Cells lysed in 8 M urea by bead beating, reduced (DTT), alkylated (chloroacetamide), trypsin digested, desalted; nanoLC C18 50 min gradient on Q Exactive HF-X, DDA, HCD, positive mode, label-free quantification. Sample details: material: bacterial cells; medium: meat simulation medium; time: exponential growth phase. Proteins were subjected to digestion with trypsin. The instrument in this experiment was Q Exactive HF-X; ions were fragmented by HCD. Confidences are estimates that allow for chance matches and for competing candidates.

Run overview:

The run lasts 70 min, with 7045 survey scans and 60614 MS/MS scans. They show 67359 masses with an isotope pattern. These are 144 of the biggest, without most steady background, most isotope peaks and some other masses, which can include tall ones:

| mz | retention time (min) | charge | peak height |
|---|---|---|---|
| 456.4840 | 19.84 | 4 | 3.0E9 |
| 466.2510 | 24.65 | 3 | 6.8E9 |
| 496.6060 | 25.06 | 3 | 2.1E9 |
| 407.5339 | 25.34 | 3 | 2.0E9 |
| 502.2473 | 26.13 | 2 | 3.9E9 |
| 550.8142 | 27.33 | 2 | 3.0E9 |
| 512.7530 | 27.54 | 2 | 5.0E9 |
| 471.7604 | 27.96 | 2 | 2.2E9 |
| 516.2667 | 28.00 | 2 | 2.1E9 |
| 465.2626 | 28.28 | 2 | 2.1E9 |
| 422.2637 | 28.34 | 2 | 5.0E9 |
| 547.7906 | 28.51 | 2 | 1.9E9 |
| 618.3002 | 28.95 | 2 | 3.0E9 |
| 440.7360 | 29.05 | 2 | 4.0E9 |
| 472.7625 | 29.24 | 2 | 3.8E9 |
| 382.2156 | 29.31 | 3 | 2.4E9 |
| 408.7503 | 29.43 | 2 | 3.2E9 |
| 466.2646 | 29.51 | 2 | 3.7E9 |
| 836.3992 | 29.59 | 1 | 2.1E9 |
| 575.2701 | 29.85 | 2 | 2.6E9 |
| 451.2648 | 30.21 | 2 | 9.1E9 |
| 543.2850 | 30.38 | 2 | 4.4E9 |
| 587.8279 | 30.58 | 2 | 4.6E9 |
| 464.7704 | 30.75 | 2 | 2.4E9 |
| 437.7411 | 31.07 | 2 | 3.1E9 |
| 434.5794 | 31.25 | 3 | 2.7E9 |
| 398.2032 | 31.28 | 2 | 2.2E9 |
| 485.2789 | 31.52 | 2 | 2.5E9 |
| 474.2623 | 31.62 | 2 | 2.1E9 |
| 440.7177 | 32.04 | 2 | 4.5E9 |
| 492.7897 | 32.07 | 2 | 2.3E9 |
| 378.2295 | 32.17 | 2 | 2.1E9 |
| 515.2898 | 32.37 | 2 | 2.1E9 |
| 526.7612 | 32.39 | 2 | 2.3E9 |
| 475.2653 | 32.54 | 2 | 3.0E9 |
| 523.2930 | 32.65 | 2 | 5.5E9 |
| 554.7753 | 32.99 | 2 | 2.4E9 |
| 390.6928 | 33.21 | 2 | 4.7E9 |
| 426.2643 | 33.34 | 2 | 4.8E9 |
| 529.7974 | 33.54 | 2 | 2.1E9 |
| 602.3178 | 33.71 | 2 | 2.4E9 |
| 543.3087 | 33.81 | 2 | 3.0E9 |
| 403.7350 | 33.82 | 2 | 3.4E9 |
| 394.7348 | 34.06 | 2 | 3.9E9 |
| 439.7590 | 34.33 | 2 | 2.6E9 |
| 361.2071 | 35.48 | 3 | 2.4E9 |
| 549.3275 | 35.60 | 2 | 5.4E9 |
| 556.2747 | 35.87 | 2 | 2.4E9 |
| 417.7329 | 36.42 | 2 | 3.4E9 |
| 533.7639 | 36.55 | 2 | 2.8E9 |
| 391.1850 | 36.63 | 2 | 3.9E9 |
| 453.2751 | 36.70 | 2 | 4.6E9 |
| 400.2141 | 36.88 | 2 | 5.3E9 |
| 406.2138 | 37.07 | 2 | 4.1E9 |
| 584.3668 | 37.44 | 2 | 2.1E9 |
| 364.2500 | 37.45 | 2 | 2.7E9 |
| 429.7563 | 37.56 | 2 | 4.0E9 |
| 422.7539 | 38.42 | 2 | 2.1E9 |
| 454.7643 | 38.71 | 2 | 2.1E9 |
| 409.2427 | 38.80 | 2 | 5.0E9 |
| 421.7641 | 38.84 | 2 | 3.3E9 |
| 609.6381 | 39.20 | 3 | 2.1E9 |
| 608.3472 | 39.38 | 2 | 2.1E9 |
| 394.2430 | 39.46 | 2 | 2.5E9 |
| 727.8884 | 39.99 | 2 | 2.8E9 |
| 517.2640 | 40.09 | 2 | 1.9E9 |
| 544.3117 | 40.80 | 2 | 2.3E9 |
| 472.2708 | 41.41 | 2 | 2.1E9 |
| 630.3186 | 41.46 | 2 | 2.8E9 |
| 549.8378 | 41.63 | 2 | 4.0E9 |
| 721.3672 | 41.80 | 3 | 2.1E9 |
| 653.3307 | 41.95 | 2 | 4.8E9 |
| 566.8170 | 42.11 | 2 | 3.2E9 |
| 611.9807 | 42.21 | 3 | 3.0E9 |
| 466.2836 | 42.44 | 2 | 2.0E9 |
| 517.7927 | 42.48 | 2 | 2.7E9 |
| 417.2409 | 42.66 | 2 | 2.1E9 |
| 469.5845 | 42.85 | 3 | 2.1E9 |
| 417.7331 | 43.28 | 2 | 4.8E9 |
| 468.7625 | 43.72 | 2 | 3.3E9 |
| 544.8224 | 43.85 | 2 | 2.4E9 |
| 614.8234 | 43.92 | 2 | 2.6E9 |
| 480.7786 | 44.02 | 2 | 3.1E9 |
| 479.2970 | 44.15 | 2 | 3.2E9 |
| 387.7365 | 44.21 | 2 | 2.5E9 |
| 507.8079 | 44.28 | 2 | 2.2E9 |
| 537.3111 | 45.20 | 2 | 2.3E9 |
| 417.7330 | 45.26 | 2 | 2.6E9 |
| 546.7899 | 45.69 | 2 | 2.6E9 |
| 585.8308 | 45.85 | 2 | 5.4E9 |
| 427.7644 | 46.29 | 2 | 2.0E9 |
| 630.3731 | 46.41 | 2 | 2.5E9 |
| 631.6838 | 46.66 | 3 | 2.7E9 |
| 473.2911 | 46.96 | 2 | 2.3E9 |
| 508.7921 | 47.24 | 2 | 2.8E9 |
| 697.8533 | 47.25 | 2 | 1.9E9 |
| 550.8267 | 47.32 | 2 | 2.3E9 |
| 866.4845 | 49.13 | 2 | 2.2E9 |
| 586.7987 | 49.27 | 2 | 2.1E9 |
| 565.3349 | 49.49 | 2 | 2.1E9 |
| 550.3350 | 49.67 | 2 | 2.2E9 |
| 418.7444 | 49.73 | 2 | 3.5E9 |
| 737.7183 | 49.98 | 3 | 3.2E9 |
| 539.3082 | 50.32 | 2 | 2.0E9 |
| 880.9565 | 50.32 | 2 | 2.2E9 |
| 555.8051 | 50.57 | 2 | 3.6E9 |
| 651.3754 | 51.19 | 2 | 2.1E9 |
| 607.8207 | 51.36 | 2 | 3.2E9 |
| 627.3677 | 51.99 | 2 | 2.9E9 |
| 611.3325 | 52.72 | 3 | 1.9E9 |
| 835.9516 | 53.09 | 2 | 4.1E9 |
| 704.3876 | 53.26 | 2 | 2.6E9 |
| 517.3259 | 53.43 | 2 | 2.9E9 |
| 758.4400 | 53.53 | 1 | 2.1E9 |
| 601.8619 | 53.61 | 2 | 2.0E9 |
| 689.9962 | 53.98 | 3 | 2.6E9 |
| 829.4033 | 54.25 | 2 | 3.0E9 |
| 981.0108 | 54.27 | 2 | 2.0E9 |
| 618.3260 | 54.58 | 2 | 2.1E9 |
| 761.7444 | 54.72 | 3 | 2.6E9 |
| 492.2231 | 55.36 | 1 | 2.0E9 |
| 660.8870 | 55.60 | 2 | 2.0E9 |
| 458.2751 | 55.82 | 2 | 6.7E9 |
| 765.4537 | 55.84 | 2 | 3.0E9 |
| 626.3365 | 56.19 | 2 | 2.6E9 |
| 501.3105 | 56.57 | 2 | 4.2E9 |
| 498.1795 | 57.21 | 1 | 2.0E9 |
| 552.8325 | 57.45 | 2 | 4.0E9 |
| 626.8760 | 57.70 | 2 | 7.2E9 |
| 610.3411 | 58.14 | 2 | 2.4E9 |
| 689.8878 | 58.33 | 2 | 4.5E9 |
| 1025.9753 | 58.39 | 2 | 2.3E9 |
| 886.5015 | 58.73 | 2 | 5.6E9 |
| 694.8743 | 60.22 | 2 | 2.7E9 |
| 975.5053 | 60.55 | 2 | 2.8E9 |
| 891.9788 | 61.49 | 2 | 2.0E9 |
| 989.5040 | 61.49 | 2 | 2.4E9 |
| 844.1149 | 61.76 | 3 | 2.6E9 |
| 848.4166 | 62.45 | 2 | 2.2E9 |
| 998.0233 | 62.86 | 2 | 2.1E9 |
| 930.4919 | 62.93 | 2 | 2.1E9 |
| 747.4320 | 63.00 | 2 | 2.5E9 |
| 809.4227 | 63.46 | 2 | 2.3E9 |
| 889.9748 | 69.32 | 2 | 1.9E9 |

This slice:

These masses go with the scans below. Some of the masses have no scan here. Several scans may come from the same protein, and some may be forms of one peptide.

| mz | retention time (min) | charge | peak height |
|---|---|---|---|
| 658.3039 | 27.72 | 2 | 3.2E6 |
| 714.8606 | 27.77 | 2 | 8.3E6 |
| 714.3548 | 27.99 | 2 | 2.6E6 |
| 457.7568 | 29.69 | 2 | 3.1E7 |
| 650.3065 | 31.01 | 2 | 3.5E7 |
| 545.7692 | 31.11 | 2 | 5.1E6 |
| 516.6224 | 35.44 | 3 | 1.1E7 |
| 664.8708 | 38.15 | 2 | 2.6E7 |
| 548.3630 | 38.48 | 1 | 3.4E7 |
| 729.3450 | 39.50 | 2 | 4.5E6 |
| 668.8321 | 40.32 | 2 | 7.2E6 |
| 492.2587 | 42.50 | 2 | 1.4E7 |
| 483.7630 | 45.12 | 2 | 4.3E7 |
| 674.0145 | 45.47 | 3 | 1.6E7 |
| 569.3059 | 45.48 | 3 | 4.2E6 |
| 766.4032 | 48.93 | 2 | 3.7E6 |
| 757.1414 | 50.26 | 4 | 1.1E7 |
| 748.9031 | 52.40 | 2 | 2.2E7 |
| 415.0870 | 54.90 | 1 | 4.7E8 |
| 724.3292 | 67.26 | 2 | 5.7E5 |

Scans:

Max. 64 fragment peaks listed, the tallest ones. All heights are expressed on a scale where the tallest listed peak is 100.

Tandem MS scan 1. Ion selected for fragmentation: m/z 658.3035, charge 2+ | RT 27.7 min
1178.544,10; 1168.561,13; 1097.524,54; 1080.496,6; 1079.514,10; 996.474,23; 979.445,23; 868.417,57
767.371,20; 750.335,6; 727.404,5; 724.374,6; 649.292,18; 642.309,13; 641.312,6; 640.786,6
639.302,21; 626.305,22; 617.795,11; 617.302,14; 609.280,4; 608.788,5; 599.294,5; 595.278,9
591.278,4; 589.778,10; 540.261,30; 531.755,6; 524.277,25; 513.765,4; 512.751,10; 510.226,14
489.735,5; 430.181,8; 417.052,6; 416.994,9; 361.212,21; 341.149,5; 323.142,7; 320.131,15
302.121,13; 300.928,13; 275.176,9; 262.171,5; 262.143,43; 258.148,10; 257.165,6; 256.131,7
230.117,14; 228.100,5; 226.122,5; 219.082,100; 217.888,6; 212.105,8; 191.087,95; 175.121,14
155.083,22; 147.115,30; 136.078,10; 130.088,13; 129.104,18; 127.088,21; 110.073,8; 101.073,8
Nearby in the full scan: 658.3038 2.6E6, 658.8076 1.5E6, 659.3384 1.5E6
Suggested sequence: M[Oxidation]ATQTQDYVDK (very high)
Marked peaks:
y1	147.115
y2	262.143
y3	361.212
y4	524.277
y5	639.302
y6	767.371
y7	868.417
y8	996.474
y9	1097.524
y10	1168.561
b2	219.082
b3	320.131
y1-H2O	129.104
y1-NH3	130.088
y6-NH3	750.335
y8-NH3	979.445
y8-H2O^2	489.735
y9-H2O	1079.514
y9-NH3	1080.496
y9-H2O^2	540.261
b2-CH4SO	155.083
b3-CH4SO	256.131
b3-H2O	302.121
b4-H2O	430.181
a2	191.087
p-CH4SO^2	626.305
p-H2O^2	649.292
internal TQ-H2O	212.105
internal TQ	230.117
Q immonium	101.073
Y immonium	136.078

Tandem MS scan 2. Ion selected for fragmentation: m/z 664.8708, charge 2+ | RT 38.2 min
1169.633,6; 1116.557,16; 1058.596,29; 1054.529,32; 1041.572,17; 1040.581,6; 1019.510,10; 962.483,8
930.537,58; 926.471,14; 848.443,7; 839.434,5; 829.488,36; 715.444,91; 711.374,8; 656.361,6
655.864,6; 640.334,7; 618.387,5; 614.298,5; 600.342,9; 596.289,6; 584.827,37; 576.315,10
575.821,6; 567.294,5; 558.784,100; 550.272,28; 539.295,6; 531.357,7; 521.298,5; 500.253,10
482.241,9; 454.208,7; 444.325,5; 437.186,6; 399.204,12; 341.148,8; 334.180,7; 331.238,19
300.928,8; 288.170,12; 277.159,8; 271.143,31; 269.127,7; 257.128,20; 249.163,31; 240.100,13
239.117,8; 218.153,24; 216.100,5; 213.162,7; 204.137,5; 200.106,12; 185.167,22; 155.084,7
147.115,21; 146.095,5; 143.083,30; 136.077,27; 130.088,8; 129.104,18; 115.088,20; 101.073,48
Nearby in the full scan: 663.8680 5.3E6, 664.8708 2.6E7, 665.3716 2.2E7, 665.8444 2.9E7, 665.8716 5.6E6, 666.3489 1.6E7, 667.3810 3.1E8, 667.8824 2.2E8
Suggested sequence: AAQQTNPSSILAK (very high)
Marked peaks:
y1	147.115
y2	218.153
y3	331.238
y4	444.325
y5	531.357
y6	618.387
y7	715.444
y8	829.488
y9	930.537
y10	1058.596
b2	143.083
b3	271.143
b4	399.204
b5	500.253
b6	614.298
y1-H2O	129.104
y1-NH3	130.088
y10-H2O	1040.581
y10-NH3	1041.572
y11-NH3	1169.633
y11-H2O^2	584.827
b5-H2O	482.241
b6-H2O	596.289
a2	115.088
p-H2O^2	655.864
p-NH3^2	656.361
internal AQ	200.106
internal TN	216.100
internal QQ	257.128
Q immonium	101.073
Probable second peptide in the scan: LVPGNGQITMNGK, charge 2, m/z 664.86; its peaks: y2 204.137, b2 213.162, y5 550.272, y8 848.443, y9 962.483, y10 1019.510, y11 1116.557

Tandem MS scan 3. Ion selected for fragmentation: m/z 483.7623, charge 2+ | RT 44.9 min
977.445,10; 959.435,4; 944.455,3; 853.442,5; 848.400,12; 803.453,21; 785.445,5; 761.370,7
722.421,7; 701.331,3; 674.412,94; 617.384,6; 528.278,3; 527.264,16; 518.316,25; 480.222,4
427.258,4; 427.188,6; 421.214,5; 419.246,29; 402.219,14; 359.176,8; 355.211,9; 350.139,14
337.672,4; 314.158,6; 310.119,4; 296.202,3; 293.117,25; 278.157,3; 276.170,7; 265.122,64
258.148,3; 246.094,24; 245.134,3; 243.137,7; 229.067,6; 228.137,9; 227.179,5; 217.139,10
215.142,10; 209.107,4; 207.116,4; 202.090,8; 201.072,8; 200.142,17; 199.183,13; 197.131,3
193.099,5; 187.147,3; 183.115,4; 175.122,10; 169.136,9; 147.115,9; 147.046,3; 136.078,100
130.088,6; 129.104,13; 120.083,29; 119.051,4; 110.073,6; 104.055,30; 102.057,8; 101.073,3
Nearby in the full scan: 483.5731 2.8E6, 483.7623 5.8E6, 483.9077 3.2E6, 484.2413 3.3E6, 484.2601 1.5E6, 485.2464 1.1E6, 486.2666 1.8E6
Suggested sequence: YEGVVPFR (very high)
Marked peaks:
y1	175.122
y3	419.246
y4	518.316
y5	617.384
y6	674.412
y7	803.453
b2	293.117
b3	350.139
y3-NH3	402.219
y7-H2O	785.445
a2	265.122
internal VP-CO	169.136
internal VP	197.131
internal PF	245.134
internal VVP	296.202
E immonium	102.057
F immonium	120.083
Y immonium	136.078
Probable second peptide in the scan: MNIIESSFGDHAK, charge 3, m/z 483.57; its peaks: y1 147.115, b2 246.094, y3 355.211, y5 527.264, y7 761.370, y8 848.400, y9 977.445

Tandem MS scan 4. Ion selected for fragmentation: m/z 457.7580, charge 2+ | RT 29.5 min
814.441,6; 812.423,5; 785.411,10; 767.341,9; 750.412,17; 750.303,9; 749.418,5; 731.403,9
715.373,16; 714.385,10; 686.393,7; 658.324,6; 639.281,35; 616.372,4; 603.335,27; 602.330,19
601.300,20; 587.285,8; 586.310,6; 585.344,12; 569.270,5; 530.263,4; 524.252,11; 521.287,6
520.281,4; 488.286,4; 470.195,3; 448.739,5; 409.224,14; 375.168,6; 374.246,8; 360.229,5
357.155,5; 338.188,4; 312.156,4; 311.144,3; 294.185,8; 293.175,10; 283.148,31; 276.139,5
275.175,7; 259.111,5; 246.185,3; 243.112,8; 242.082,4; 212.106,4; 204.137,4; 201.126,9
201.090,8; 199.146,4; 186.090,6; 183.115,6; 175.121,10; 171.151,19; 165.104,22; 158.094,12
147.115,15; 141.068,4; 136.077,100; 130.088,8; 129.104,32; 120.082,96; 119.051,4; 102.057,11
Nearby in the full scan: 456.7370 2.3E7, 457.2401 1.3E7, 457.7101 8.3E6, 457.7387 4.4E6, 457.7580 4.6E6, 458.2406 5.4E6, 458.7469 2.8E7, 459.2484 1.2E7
Suggested sequence: EVTPNLNK (high)
Marked peaks:
y1	147.115
y3	374.246
y4	488.286
y5	585.344
y5^2	293.175
y6	686.393
y1-H2O	129.104
y1-NH3	130.088
b3-H2O	312.156
a1	102.057
a2	201.126
Probable second peptide in the scan: FQDDAYR, charge 2, m/z 457.71; its peaks: y1 175.121, b2 276.139, y2 338.188, y3 409.224, y4 524.252, y5 639.281, y6 767.341

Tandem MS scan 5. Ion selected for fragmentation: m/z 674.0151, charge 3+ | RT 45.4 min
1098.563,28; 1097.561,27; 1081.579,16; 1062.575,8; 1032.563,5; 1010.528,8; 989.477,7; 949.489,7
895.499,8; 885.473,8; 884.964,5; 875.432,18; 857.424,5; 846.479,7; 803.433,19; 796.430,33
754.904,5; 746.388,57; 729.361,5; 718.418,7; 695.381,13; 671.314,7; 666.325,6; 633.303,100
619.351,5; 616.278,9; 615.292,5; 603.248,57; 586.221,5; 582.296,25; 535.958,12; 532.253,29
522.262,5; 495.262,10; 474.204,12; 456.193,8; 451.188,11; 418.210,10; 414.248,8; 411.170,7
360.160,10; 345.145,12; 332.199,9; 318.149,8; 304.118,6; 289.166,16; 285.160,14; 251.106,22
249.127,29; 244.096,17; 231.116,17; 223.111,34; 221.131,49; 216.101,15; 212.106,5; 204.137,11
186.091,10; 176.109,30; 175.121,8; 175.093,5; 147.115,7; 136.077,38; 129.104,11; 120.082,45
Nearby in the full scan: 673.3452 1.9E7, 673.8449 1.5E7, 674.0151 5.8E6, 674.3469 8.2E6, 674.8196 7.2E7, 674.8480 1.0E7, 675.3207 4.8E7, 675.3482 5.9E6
Suggested sequence: SYYPNANKPSFNVGYGLK isolated at M+1 (moderate)
Marked peaks:
y1	147.115
y10	1081.579
y14^2	754.904
y15^2	803.433
y15^3	535.958
y16^2	884.964
b2	251.106
y1-H2O	129.104
y6-NH3	619.351
y14-NH3^2	746.388
a2	223.111
internal FNVG	418.210
F immonium	120.082
Y immonium	136.077
y16^2+i	885.473

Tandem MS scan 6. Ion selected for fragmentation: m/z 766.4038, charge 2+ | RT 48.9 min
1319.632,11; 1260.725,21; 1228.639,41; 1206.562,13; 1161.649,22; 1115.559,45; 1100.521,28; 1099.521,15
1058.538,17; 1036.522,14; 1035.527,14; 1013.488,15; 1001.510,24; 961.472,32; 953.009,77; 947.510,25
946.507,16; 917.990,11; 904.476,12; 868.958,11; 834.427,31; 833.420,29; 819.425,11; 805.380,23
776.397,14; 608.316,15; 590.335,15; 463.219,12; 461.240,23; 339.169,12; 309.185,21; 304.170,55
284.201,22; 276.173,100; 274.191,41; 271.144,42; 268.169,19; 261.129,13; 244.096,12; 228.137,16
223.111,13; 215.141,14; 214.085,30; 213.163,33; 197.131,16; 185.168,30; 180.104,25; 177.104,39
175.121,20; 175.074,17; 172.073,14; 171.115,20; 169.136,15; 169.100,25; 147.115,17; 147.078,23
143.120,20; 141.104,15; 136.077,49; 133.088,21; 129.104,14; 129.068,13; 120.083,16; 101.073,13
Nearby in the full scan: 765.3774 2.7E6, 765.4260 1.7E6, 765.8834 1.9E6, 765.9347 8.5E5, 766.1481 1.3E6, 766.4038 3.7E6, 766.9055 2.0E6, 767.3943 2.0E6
Suggested sequence: unassigned

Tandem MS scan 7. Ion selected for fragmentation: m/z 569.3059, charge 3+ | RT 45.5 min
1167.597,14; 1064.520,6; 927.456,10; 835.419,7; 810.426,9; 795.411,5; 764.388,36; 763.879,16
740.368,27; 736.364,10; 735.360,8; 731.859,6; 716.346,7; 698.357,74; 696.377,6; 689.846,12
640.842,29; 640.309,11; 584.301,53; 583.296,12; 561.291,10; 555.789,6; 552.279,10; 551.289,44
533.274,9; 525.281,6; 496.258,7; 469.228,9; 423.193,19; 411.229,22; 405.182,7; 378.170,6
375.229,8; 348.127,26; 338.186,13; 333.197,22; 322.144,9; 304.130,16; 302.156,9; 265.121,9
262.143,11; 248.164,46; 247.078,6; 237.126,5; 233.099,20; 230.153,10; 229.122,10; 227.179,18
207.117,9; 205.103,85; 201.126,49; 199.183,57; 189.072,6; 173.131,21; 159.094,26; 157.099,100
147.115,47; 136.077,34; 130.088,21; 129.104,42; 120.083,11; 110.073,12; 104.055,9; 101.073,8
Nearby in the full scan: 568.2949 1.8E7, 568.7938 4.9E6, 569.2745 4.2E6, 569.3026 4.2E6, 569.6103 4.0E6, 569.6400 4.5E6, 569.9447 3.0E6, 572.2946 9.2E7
Suggested sequence: LLTVTNHYPYELDK (very high)
Marked peaks:
y1	147.115
y2	262.143
y3	375.229
y6	764.388
y7	927.456
y8	1064.520
y10^2	640.309
y11^2	689.846
y12^2	740.368
b2	227.179
y1-H2O	129.104
y1-NH3	130.088
y12-NH3^2	731.859
a2	199.183
H immonium	110.073
Y immonium	136.077

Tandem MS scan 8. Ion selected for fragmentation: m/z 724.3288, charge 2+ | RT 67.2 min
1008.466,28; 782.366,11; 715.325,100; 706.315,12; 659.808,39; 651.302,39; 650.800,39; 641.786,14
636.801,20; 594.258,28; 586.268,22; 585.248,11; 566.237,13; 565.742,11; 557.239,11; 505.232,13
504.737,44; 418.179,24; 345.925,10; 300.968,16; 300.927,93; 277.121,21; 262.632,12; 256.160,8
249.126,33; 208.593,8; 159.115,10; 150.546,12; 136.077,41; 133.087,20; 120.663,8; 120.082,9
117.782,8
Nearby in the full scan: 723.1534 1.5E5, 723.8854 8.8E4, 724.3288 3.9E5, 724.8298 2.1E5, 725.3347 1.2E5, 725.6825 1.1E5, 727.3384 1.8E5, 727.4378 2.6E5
Suggested sequence: no peptide assigned

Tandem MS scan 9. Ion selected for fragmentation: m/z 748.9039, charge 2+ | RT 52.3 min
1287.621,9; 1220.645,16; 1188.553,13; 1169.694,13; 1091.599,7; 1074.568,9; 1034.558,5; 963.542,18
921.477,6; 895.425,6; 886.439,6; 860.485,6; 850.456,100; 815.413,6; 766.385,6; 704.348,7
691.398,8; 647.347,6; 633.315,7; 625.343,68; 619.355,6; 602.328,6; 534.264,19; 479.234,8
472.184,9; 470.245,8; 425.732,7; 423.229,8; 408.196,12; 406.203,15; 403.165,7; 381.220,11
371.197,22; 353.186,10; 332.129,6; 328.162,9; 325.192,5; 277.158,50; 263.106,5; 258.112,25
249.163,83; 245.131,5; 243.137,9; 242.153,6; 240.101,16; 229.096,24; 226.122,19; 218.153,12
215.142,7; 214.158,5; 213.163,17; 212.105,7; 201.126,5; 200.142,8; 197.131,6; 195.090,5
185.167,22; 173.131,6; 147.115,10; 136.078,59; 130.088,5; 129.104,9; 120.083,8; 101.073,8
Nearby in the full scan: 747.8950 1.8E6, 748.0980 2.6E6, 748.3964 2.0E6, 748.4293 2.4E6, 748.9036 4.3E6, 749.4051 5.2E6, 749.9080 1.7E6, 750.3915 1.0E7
Suggested sequence: YLEQLPQPFYAK (very high)
Marked peaks:
y1	147.115
y2	218.153
y3	381.220
y5	625.343
y7	850.456
y7^2	425.732
y8	963.542
y9	1091.599
y10	1220.645
b2	277.158
b3	406.203
b4	534.264
b5	647.347
y1-H2O	129.104
y1-NH3	130.088
y2-H2O	200.142
y2-NH3	201.126
y9-NH3	1074.568
a2	249.163
a5	619.355
internal QL-CO	214.158
internal LE-CO	215.142
internal PQ	226.122
internal EQ-H2O	240.101
internal QL	242.153
internal LE	243.137
internal PF	245.131
internal EQ	258.112
internal LEQ-H2O	353.186
internal LEQ	371.197
internal PFY	408.196
internal PQPF	470.245
internal PFYA	479.234
internal PQPFY	633.315
internal PQPFYA	704.348
Q immonium	101.073
F immonium	120.083
Y immonium	136.078

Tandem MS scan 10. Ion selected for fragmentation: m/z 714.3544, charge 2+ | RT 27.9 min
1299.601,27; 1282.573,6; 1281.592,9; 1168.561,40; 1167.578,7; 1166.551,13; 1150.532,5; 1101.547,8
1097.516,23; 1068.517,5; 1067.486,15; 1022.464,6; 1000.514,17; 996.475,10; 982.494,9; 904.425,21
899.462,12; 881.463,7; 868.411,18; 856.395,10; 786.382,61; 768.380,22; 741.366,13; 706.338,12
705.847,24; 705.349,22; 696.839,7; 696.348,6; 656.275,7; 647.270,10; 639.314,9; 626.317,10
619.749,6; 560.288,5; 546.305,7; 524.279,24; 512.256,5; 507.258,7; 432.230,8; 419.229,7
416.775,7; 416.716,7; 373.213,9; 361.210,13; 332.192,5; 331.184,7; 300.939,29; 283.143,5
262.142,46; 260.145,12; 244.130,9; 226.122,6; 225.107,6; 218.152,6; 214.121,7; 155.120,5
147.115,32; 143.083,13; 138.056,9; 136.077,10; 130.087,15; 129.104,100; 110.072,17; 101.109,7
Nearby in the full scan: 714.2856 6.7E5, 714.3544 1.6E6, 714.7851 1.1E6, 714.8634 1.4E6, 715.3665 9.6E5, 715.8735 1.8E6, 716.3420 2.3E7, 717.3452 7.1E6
Relative to scan 1, the neutral mass is about 112.10 Da heavier. Shared peaks include that scan's y2, y3, y4, y5, y7, y8, y9 and y10. Moved by the same mass: that scan's b2 to 331.184 (b3 here), b3 to 432.230 (b4 here).
Suggested sequence: KMATQTQDYVDK (very high)
Marked peaks:
y1	147.115
y2	262.142
y3	361.210
y4	524.279
y5	639.314
y7	868.411
y8	996.475
y9	1097.516
y10	1168.561
y11	1299.601
b2	260.145
b3	331.184
b4	432.230
b5	560.288
b8	904.425
b9	1067.486
b10	1166.551
b11	1281.592
y1-H2O	129.104
y1-NH3	130.087
y2-H2O	244.130
y4-NH3	507.258
y10-H2O	1150.532
y11-NH3	1282.573
a1	101.109
p-H2O^2	705.349
p-NH3^2	705.847
Y immonium	136.077

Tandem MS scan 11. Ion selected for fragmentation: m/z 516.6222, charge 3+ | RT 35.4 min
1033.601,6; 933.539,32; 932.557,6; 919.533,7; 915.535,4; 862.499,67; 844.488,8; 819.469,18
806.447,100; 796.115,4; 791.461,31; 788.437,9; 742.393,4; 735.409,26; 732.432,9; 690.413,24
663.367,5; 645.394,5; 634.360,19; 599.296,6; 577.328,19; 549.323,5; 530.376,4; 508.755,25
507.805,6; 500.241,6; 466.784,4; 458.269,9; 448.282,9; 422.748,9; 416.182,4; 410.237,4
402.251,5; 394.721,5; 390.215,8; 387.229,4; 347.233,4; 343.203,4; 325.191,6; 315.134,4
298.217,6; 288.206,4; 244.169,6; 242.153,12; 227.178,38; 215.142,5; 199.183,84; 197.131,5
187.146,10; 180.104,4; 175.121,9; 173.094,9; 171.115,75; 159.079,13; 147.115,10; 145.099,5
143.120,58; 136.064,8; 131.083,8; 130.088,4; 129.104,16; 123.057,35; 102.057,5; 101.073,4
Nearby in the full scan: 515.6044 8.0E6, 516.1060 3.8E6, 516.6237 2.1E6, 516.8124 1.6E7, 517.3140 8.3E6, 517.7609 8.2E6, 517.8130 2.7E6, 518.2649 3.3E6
Suggested sequence: TGEQVTLSSDAALKK (high)
Marked peaks:
y1	147.115
y5	530.376
y6	645.394
y7	732.432
y8	819.469
y8^2	410.237
y9	932.557
y9^2	466.784
y10	1033.601
b2	159.079
b4	416.182
y1-H2O	129.104
y1-NH3	130.088
y9-NH3	915.535
y9-NH3^2	458.269
a2	131.083
Q immonium	101.073
E immonium	102.057
Probable second peptide in the scan: VAATLETTVK, charge 2, m/z 516.81; its peaks: b2 171.115, b3 242.153, b4 343.203, y3 347.233, y4 448.282, y5 577.328, y6 690.413, y7 791.461, y8 862.499, y9 933.539

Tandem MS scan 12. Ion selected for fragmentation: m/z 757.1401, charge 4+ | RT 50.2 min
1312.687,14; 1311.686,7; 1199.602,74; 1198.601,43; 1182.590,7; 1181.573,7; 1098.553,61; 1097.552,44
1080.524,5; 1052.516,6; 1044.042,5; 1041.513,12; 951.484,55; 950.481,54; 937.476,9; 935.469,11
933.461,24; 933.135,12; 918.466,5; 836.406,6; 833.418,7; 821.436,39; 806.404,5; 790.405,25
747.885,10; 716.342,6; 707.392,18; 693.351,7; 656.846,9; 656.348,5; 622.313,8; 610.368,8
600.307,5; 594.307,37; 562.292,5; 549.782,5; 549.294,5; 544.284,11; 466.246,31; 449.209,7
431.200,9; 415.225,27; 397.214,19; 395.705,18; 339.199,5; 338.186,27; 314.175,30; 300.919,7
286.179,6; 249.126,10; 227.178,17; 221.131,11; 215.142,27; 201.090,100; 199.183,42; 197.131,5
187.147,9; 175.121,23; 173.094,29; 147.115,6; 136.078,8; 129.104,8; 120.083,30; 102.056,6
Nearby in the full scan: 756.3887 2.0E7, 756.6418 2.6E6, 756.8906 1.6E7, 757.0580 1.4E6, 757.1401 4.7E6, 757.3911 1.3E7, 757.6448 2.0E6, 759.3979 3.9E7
Suggested sequence: LLTVTNHYPYELDKGNIDFPATTTGDK isolated at M+2 (moderate); alternatively LLTVTN[Deamidated]HYPYELDKGNIDFPATTTGDK isolated at M+1 (very low)
Marked peaks under the best match:
y1	147.115
y6	622.313
y7	693.351
y8	790.405
y8^2	395.705
y9	937.476
y19^2	1041.513
y25^3	933.135
b2	227.178
b18^2	1044.042
y1-H2O	129.104
a2	199.183
E immonium	102.056
F immonium	120.083
Y immonium	136.078

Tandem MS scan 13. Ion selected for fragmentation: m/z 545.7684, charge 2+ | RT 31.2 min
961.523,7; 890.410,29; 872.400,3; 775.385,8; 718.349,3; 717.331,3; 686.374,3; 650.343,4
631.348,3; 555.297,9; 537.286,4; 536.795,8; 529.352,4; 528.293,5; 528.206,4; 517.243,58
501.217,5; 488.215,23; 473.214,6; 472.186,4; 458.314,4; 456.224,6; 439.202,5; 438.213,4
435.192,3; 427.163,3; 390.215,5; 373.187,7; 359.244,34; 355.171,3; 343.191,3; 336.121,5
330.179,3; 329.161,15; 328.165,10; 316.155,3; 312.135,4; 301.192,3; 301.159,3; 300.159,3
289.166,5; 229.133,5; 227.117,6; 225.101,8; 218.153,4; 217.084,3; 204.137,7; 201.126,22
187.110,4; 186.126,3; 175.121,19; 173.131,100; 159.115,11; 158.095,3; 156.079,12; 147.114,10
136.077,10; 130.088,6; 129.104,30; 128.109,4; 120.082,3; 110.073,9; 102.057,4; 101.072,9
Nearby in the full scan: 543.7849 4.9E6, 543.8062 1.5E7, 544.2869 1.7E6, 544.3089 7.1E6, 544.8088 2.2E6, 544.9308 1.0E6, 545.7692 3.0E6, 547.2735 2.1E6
Suggested sequence: TVDGYVQTAH (very high)
Marked peaks:
y1	156.079
y2	227.117
y3	328.165
y4	456.224
y5	555.297
y7	775.385
y8	890.410
b2	201.126
b3	316.155
y4-H2O	438.213
y4-NH3	439.202
y5-H2O	537.286
y8-H2O	872.400
b4-H2O	355.171
a2	173.131
internal DGY	336.121
internal VDGY	435.192
Q immonium	101.072
H immonium	110.073
Y immonium	136.077

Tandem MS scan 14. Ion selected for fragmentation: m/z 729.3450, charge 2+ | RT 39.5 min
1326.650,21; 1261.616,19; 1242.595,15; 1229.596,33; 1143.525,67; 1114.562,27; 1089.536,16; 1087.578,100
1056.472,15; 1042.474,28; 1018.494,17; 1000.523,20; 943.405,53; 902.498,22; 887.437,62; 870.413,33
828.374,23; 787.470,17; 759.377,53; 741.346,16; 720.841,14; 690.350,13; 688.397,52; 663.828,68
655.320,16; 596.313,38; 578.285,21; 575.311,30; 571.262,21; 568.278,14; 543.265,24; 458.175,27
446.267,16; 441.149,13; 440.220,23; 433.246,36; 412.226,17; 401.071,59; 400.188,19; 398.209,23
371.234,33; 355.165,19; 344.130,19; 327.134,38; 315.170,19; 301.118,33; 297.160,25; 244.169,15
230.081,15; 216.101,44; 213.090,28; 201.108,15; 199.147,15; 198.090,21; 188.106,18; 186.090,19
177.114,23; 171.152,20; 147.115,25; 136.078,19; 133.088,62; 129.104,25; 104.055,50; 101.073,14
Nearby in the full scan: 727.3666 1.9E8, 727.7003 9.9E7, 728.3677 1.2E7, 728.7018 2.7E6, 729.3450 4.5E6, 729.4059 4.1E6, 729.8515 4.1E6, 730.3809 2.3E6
Suggested sequence: MPDNIQYYGTQK (high)
Marked peaks:
y1	147.115
y4	433.246
y5	596.313
y6	759.377
y7	887.437
y8	1000.523
y9	1114.562
y10	1229.596
y11	1326.650
y11^2	663.828
b3	344.130
b4	458.175
b5	571.262
y1-H2O	129.104
y7-NH3	870.413
y11-NH3^2	655.320
b4-NH3	441.149
a2	201.108
a5	543.265
p-NH3^2	720.841
internal PDN	327.134
internal PDNI	440.220
internal PDNIQ	568.278
Q immonium	101.073
M immonium	104.055
Y immonium	136.078
Probable second peptide in the scan: NTVTVDSYGSGMAR, charge 2, m/z 729.35; its peaks: b2 216.101, b3 315.170, y7 741.346, y8 828.374, y9 943.405, y10 1042.474, y11 1143.525, y12 1242.595

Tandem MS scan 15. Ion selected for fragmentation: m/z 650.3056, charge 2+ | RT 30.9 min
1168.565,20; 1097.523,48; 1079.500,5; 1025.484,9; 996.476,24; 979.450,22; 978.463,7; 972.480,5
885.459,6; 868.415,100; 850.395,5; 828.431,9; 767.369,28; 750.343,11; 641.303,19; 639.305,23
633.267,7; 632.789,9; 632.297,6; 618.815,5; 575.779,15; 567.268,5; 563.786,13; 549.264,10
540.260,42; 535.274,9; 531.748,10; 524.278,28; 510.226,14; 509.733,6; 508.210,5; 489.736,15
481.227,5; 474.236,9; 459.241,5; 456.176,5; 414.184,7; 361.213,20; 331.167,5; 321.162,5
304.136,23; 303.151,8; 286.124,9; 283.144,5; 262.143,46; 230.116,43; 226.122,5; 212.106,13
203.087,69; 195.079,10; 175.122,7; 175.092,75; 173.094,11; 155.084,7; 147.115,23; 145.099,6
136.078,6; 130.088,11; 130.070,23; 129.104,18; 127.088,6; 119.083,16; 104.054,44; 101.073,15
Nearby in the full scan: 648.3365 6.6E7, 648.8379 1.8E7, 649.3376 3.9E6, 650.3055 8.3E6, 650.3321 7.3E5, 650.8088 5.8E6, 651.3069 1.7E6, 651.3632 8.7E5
Relative to scan 1, this peptide measures about 16.00 Da lighter. The peaks in common include that scan's y3, y4, y5, y6, y7, y8, y9 and y10. Moved by the same mass: scan 1's b2 to 203.087, b3 to 304.136.
Suggested sequence: MATQTQDYVDK (very high)
Marked peaks:
y1	147.115
y2	262.143
y3	361.213
y4	524.278
y5	639.305
y6	767.369
y7	868.415
y8	996.476
y9	1097.523
y9^2	549.264
y10	1168.565
b2	203.087
b3	304.136
y1-H2O	129.104
y1-NH3	130.088
y6-NH3	750.343
y8-H2O	978.463
y8-NH3	979.450
y8-H2O^2	489.736
y9-H2O^2	540.260
y10-H2O^2	575.779
b3-H2O	286.124
b4-H2O	414.184
a2	175.092
p-H2O^2	641.303
internal AT-CO	145.099
internal AT-H2O	155.084
internal AT	173.094
internal TQ-H2O	212.106
internal TQ	230.116
internal TQT	331.167
internal TQDY	508.210
Q immonium	101.073
M immonium	104.054
Y immonium	136.078

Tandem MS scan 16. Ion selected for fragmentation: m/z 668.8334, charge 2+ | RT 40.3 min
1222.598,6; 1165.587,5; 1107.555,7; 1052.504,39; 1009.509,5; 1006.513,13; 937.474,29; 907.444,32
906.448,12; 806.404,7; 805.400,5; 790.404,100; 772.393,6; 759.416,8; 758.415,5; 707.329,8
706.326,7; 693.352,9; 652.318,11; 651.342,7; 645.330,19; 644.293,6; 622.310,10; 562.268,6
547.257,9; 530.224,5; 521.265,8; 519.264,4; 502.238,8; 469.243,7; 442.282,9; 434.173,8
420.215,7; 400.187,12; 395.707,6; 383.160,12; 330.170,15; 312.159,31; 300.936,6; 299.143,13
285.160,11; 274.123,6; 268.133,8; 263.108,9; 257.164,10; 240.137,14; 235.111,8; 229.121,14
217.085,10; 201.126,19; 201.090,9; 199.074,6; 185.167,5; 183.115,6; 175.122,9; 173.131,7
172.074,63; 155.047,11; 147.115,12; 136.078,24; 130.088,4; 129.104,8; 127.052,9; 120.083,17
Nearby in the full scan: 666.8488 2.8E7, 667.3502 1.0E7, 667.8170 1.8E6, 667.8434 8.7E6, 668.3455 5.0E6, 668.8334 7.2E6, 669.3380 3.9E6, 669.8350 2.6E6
Suggested sequence: GNIDFPATTTGDK (very high)
Marked peaks:
y1	147.115
y4	420.215
y5	521.265
y6	622.310
y7	693.352
y8	790.404
y8^2	395.707
y9	937.474
y9^2	469.243
y10	1052.504
y11	1165.587
b2	172.074
b3	285.160
b4	400.187
b5	547.257
y1-H2O	129.104
y1-NH3	130.088
y8-H2O	772.393
b2-NH3	155.047
b3-NH3	268.133
b4-NH3	383.160
a3	257.164
a5	519.264
internal ID-CO	201.126
internal ID	229.121
internal DF-CO	235.111
internal DF	263.108
F immonium	120.083
Probable second peptide in the scan: DTLVTVNGEQMK, charge 2, m/z 667.84; its peaks: b2 217.085, b3 330.170, y6 706.326, y7 805.400, y8 906.448

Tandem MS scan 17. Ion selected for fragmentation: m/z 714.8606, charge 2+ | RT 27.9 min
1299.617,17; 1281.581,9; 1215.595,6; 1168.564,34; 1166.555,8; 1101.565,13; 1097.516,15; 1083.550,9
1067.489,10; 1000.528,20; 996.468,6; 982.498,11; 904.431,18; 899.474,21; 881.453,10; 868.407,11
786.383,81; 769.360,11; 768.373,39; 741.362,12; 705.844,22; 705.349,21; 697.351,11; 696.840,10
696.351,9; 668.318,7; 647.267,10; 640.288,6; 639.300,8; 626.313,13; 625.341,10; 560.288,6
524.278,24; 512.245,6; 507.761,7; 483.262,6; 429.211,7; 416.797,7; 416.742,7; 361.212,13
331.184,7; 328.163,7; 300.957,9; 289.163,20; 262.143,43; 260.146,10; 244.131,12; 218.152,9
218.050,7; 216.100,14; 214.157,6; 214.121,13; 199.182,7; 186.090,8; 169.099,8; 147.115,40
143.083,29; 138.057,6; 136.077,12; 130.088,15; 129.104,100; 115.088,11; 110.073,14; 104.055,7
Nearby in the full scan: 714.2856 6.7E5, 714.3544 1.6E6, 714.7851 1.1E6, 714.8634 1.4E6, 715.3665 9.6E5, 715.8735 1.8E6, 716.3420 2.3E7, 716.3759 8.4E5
Suggested sequence: KMATQTQDYVDK isolated at M+1 (very high)
Marked peaks:
y1	147.115
y2	262.143
y3	361.212
y4	524.278
y5	639.300
y7	868.407
y8	996.468
y9	1097.516
y10	1168.564
y11	1299.617
b2	260.146
b3	331.184
b5	560.288
b8	904.431
b9	1067.489
b10	1166.555
b11	1281.581
y1-H2O	129.104
y1-NH3	130.088
y2-H2O	244.131
p-H2O^2	705.349
p-NH3^2	705.844
M immonium	104.055
Y immonium	136.077

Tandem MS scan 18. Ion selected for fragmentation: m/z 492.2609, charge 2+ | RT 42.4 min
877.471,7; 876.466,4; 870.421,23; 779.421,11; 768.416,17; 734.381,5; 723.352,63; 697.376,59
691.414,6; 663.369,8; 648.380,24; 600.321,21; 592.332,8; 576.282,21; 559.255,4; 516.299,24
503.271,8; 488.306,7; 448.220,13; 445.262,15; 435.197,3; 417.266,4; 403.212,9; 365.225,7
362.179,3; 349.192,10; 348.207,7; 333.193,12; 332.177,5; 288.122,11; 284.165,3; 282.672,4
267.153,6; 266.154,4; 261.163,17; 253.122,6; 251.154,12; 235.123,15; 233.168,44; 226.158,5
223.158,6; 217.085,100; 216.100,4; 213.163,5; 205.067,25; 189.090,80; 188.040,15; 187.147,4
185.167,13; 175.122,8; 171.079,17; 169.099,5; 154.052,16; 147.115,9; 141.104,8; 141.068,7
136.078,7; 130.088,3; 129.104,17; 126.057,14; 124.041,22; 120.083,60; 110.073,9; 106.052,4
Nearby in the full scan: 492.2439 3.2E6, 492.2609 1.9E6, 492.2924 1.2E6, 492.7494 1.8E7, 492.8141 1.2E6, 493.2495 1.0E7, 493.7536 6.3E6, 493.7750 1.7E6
Suggested sequence: IFFQDSAR (high)
Marked peaks:
y1	175.122
y3	333.193
y4	448.220
y5	576.282
y6	723.352
y6^2	362.179
y7	870.421
b2	261.163
y4-NH3^2	216.100
y5-NH3	559.255
a2	233.168
F immonium	120.083

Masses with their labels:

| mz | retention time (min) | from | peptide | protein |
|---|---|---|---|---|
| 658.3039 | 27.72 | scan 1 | M[Oxidation]ATQTQDYVDK | LTA synthase family protein (A0A9Q3SXR4) |
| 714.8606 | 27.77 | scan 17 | KMATQTQDYVDK isolated at M+1 | LTA synthase family protein (A0A9Q3SXR4) |
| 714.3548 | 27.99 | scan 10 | KMATQTQDYVDK | LTA synthase family protein (A0A9Q3SXR4) |
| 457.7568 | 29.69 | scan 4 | EVTPNLNK | LTA synthase family protein (A0A9Q3SXR4) |
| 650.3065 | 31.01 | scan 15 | MATQTQDYVDK | LTA synthase family protein (A0A9Q3SXR4) |
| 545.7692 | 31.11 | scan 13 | TVDGYVQTAH | LTA synthase family protein (A0A9Q3SXR4) |
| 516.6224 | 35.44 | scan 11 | TGEQVTLSSDAALKK | LTA synthase family protein (A0A9Q3SXR4) |
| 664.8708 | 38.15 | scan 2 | AAQQTNPSSILAK | LTA synthase family protein (A0A9Q3SXR4) |
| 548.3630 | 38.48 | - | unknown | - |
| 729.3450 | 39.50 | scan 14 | MPDNIQYYGTQK | LTA synthase family protein (A0A9Q3SXR4) |
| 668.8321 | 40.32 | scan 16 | GNIDFPATTTGDK | LTA synthase family protein (A0A9Q3SXR4) |
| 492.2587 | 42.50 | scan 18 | IFFQDSAR | LTA synthase family protein (A0A9Q3SXR4) |
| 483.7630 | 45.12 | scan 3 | YEGVVPFR | LTA synthase family protein (A0A9Q3SXR4) |
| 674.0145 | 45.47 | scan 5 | SYYPNANKPSFNVGYGLK isolated at M+1 (uncertain) | LTA synthase family protein (A0A9Q3SXR4), if the peptide is right |
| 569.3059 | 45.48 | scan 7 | LLTVTNHYPYELDK | LTA synthase family protein (A0A9Q3SXR4) |
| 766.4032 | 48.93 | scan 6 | unknown | - |
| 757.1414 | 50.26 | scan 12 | LLTVTNHYPYELDKGNIDFPATTTGDK isolated at M+2 (uncertain) | LTA synthase family protein (A0A9Q3SXR4) |
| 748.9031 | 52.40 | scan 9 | YLEQLPQPFYAK | LTA synthase family protein (A0A9Q3SXR4) |
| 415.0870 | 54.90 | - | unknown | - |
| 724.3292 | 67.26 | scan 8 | unknown | - |

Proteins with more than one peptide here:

- Scans 1, 2, 3, 4, 7, 9, 10, 11, 12, 13, 14, 15, 16, 17 and 18: 13 peptides of LTA synthase family protein (C122C_0978, A0A9Q3SXR4). These scans cover residues 253-264, 289-296, 410-466, 577-584, 605-630 and 674-686 of its 721 residues. Scan 5 may belong here too.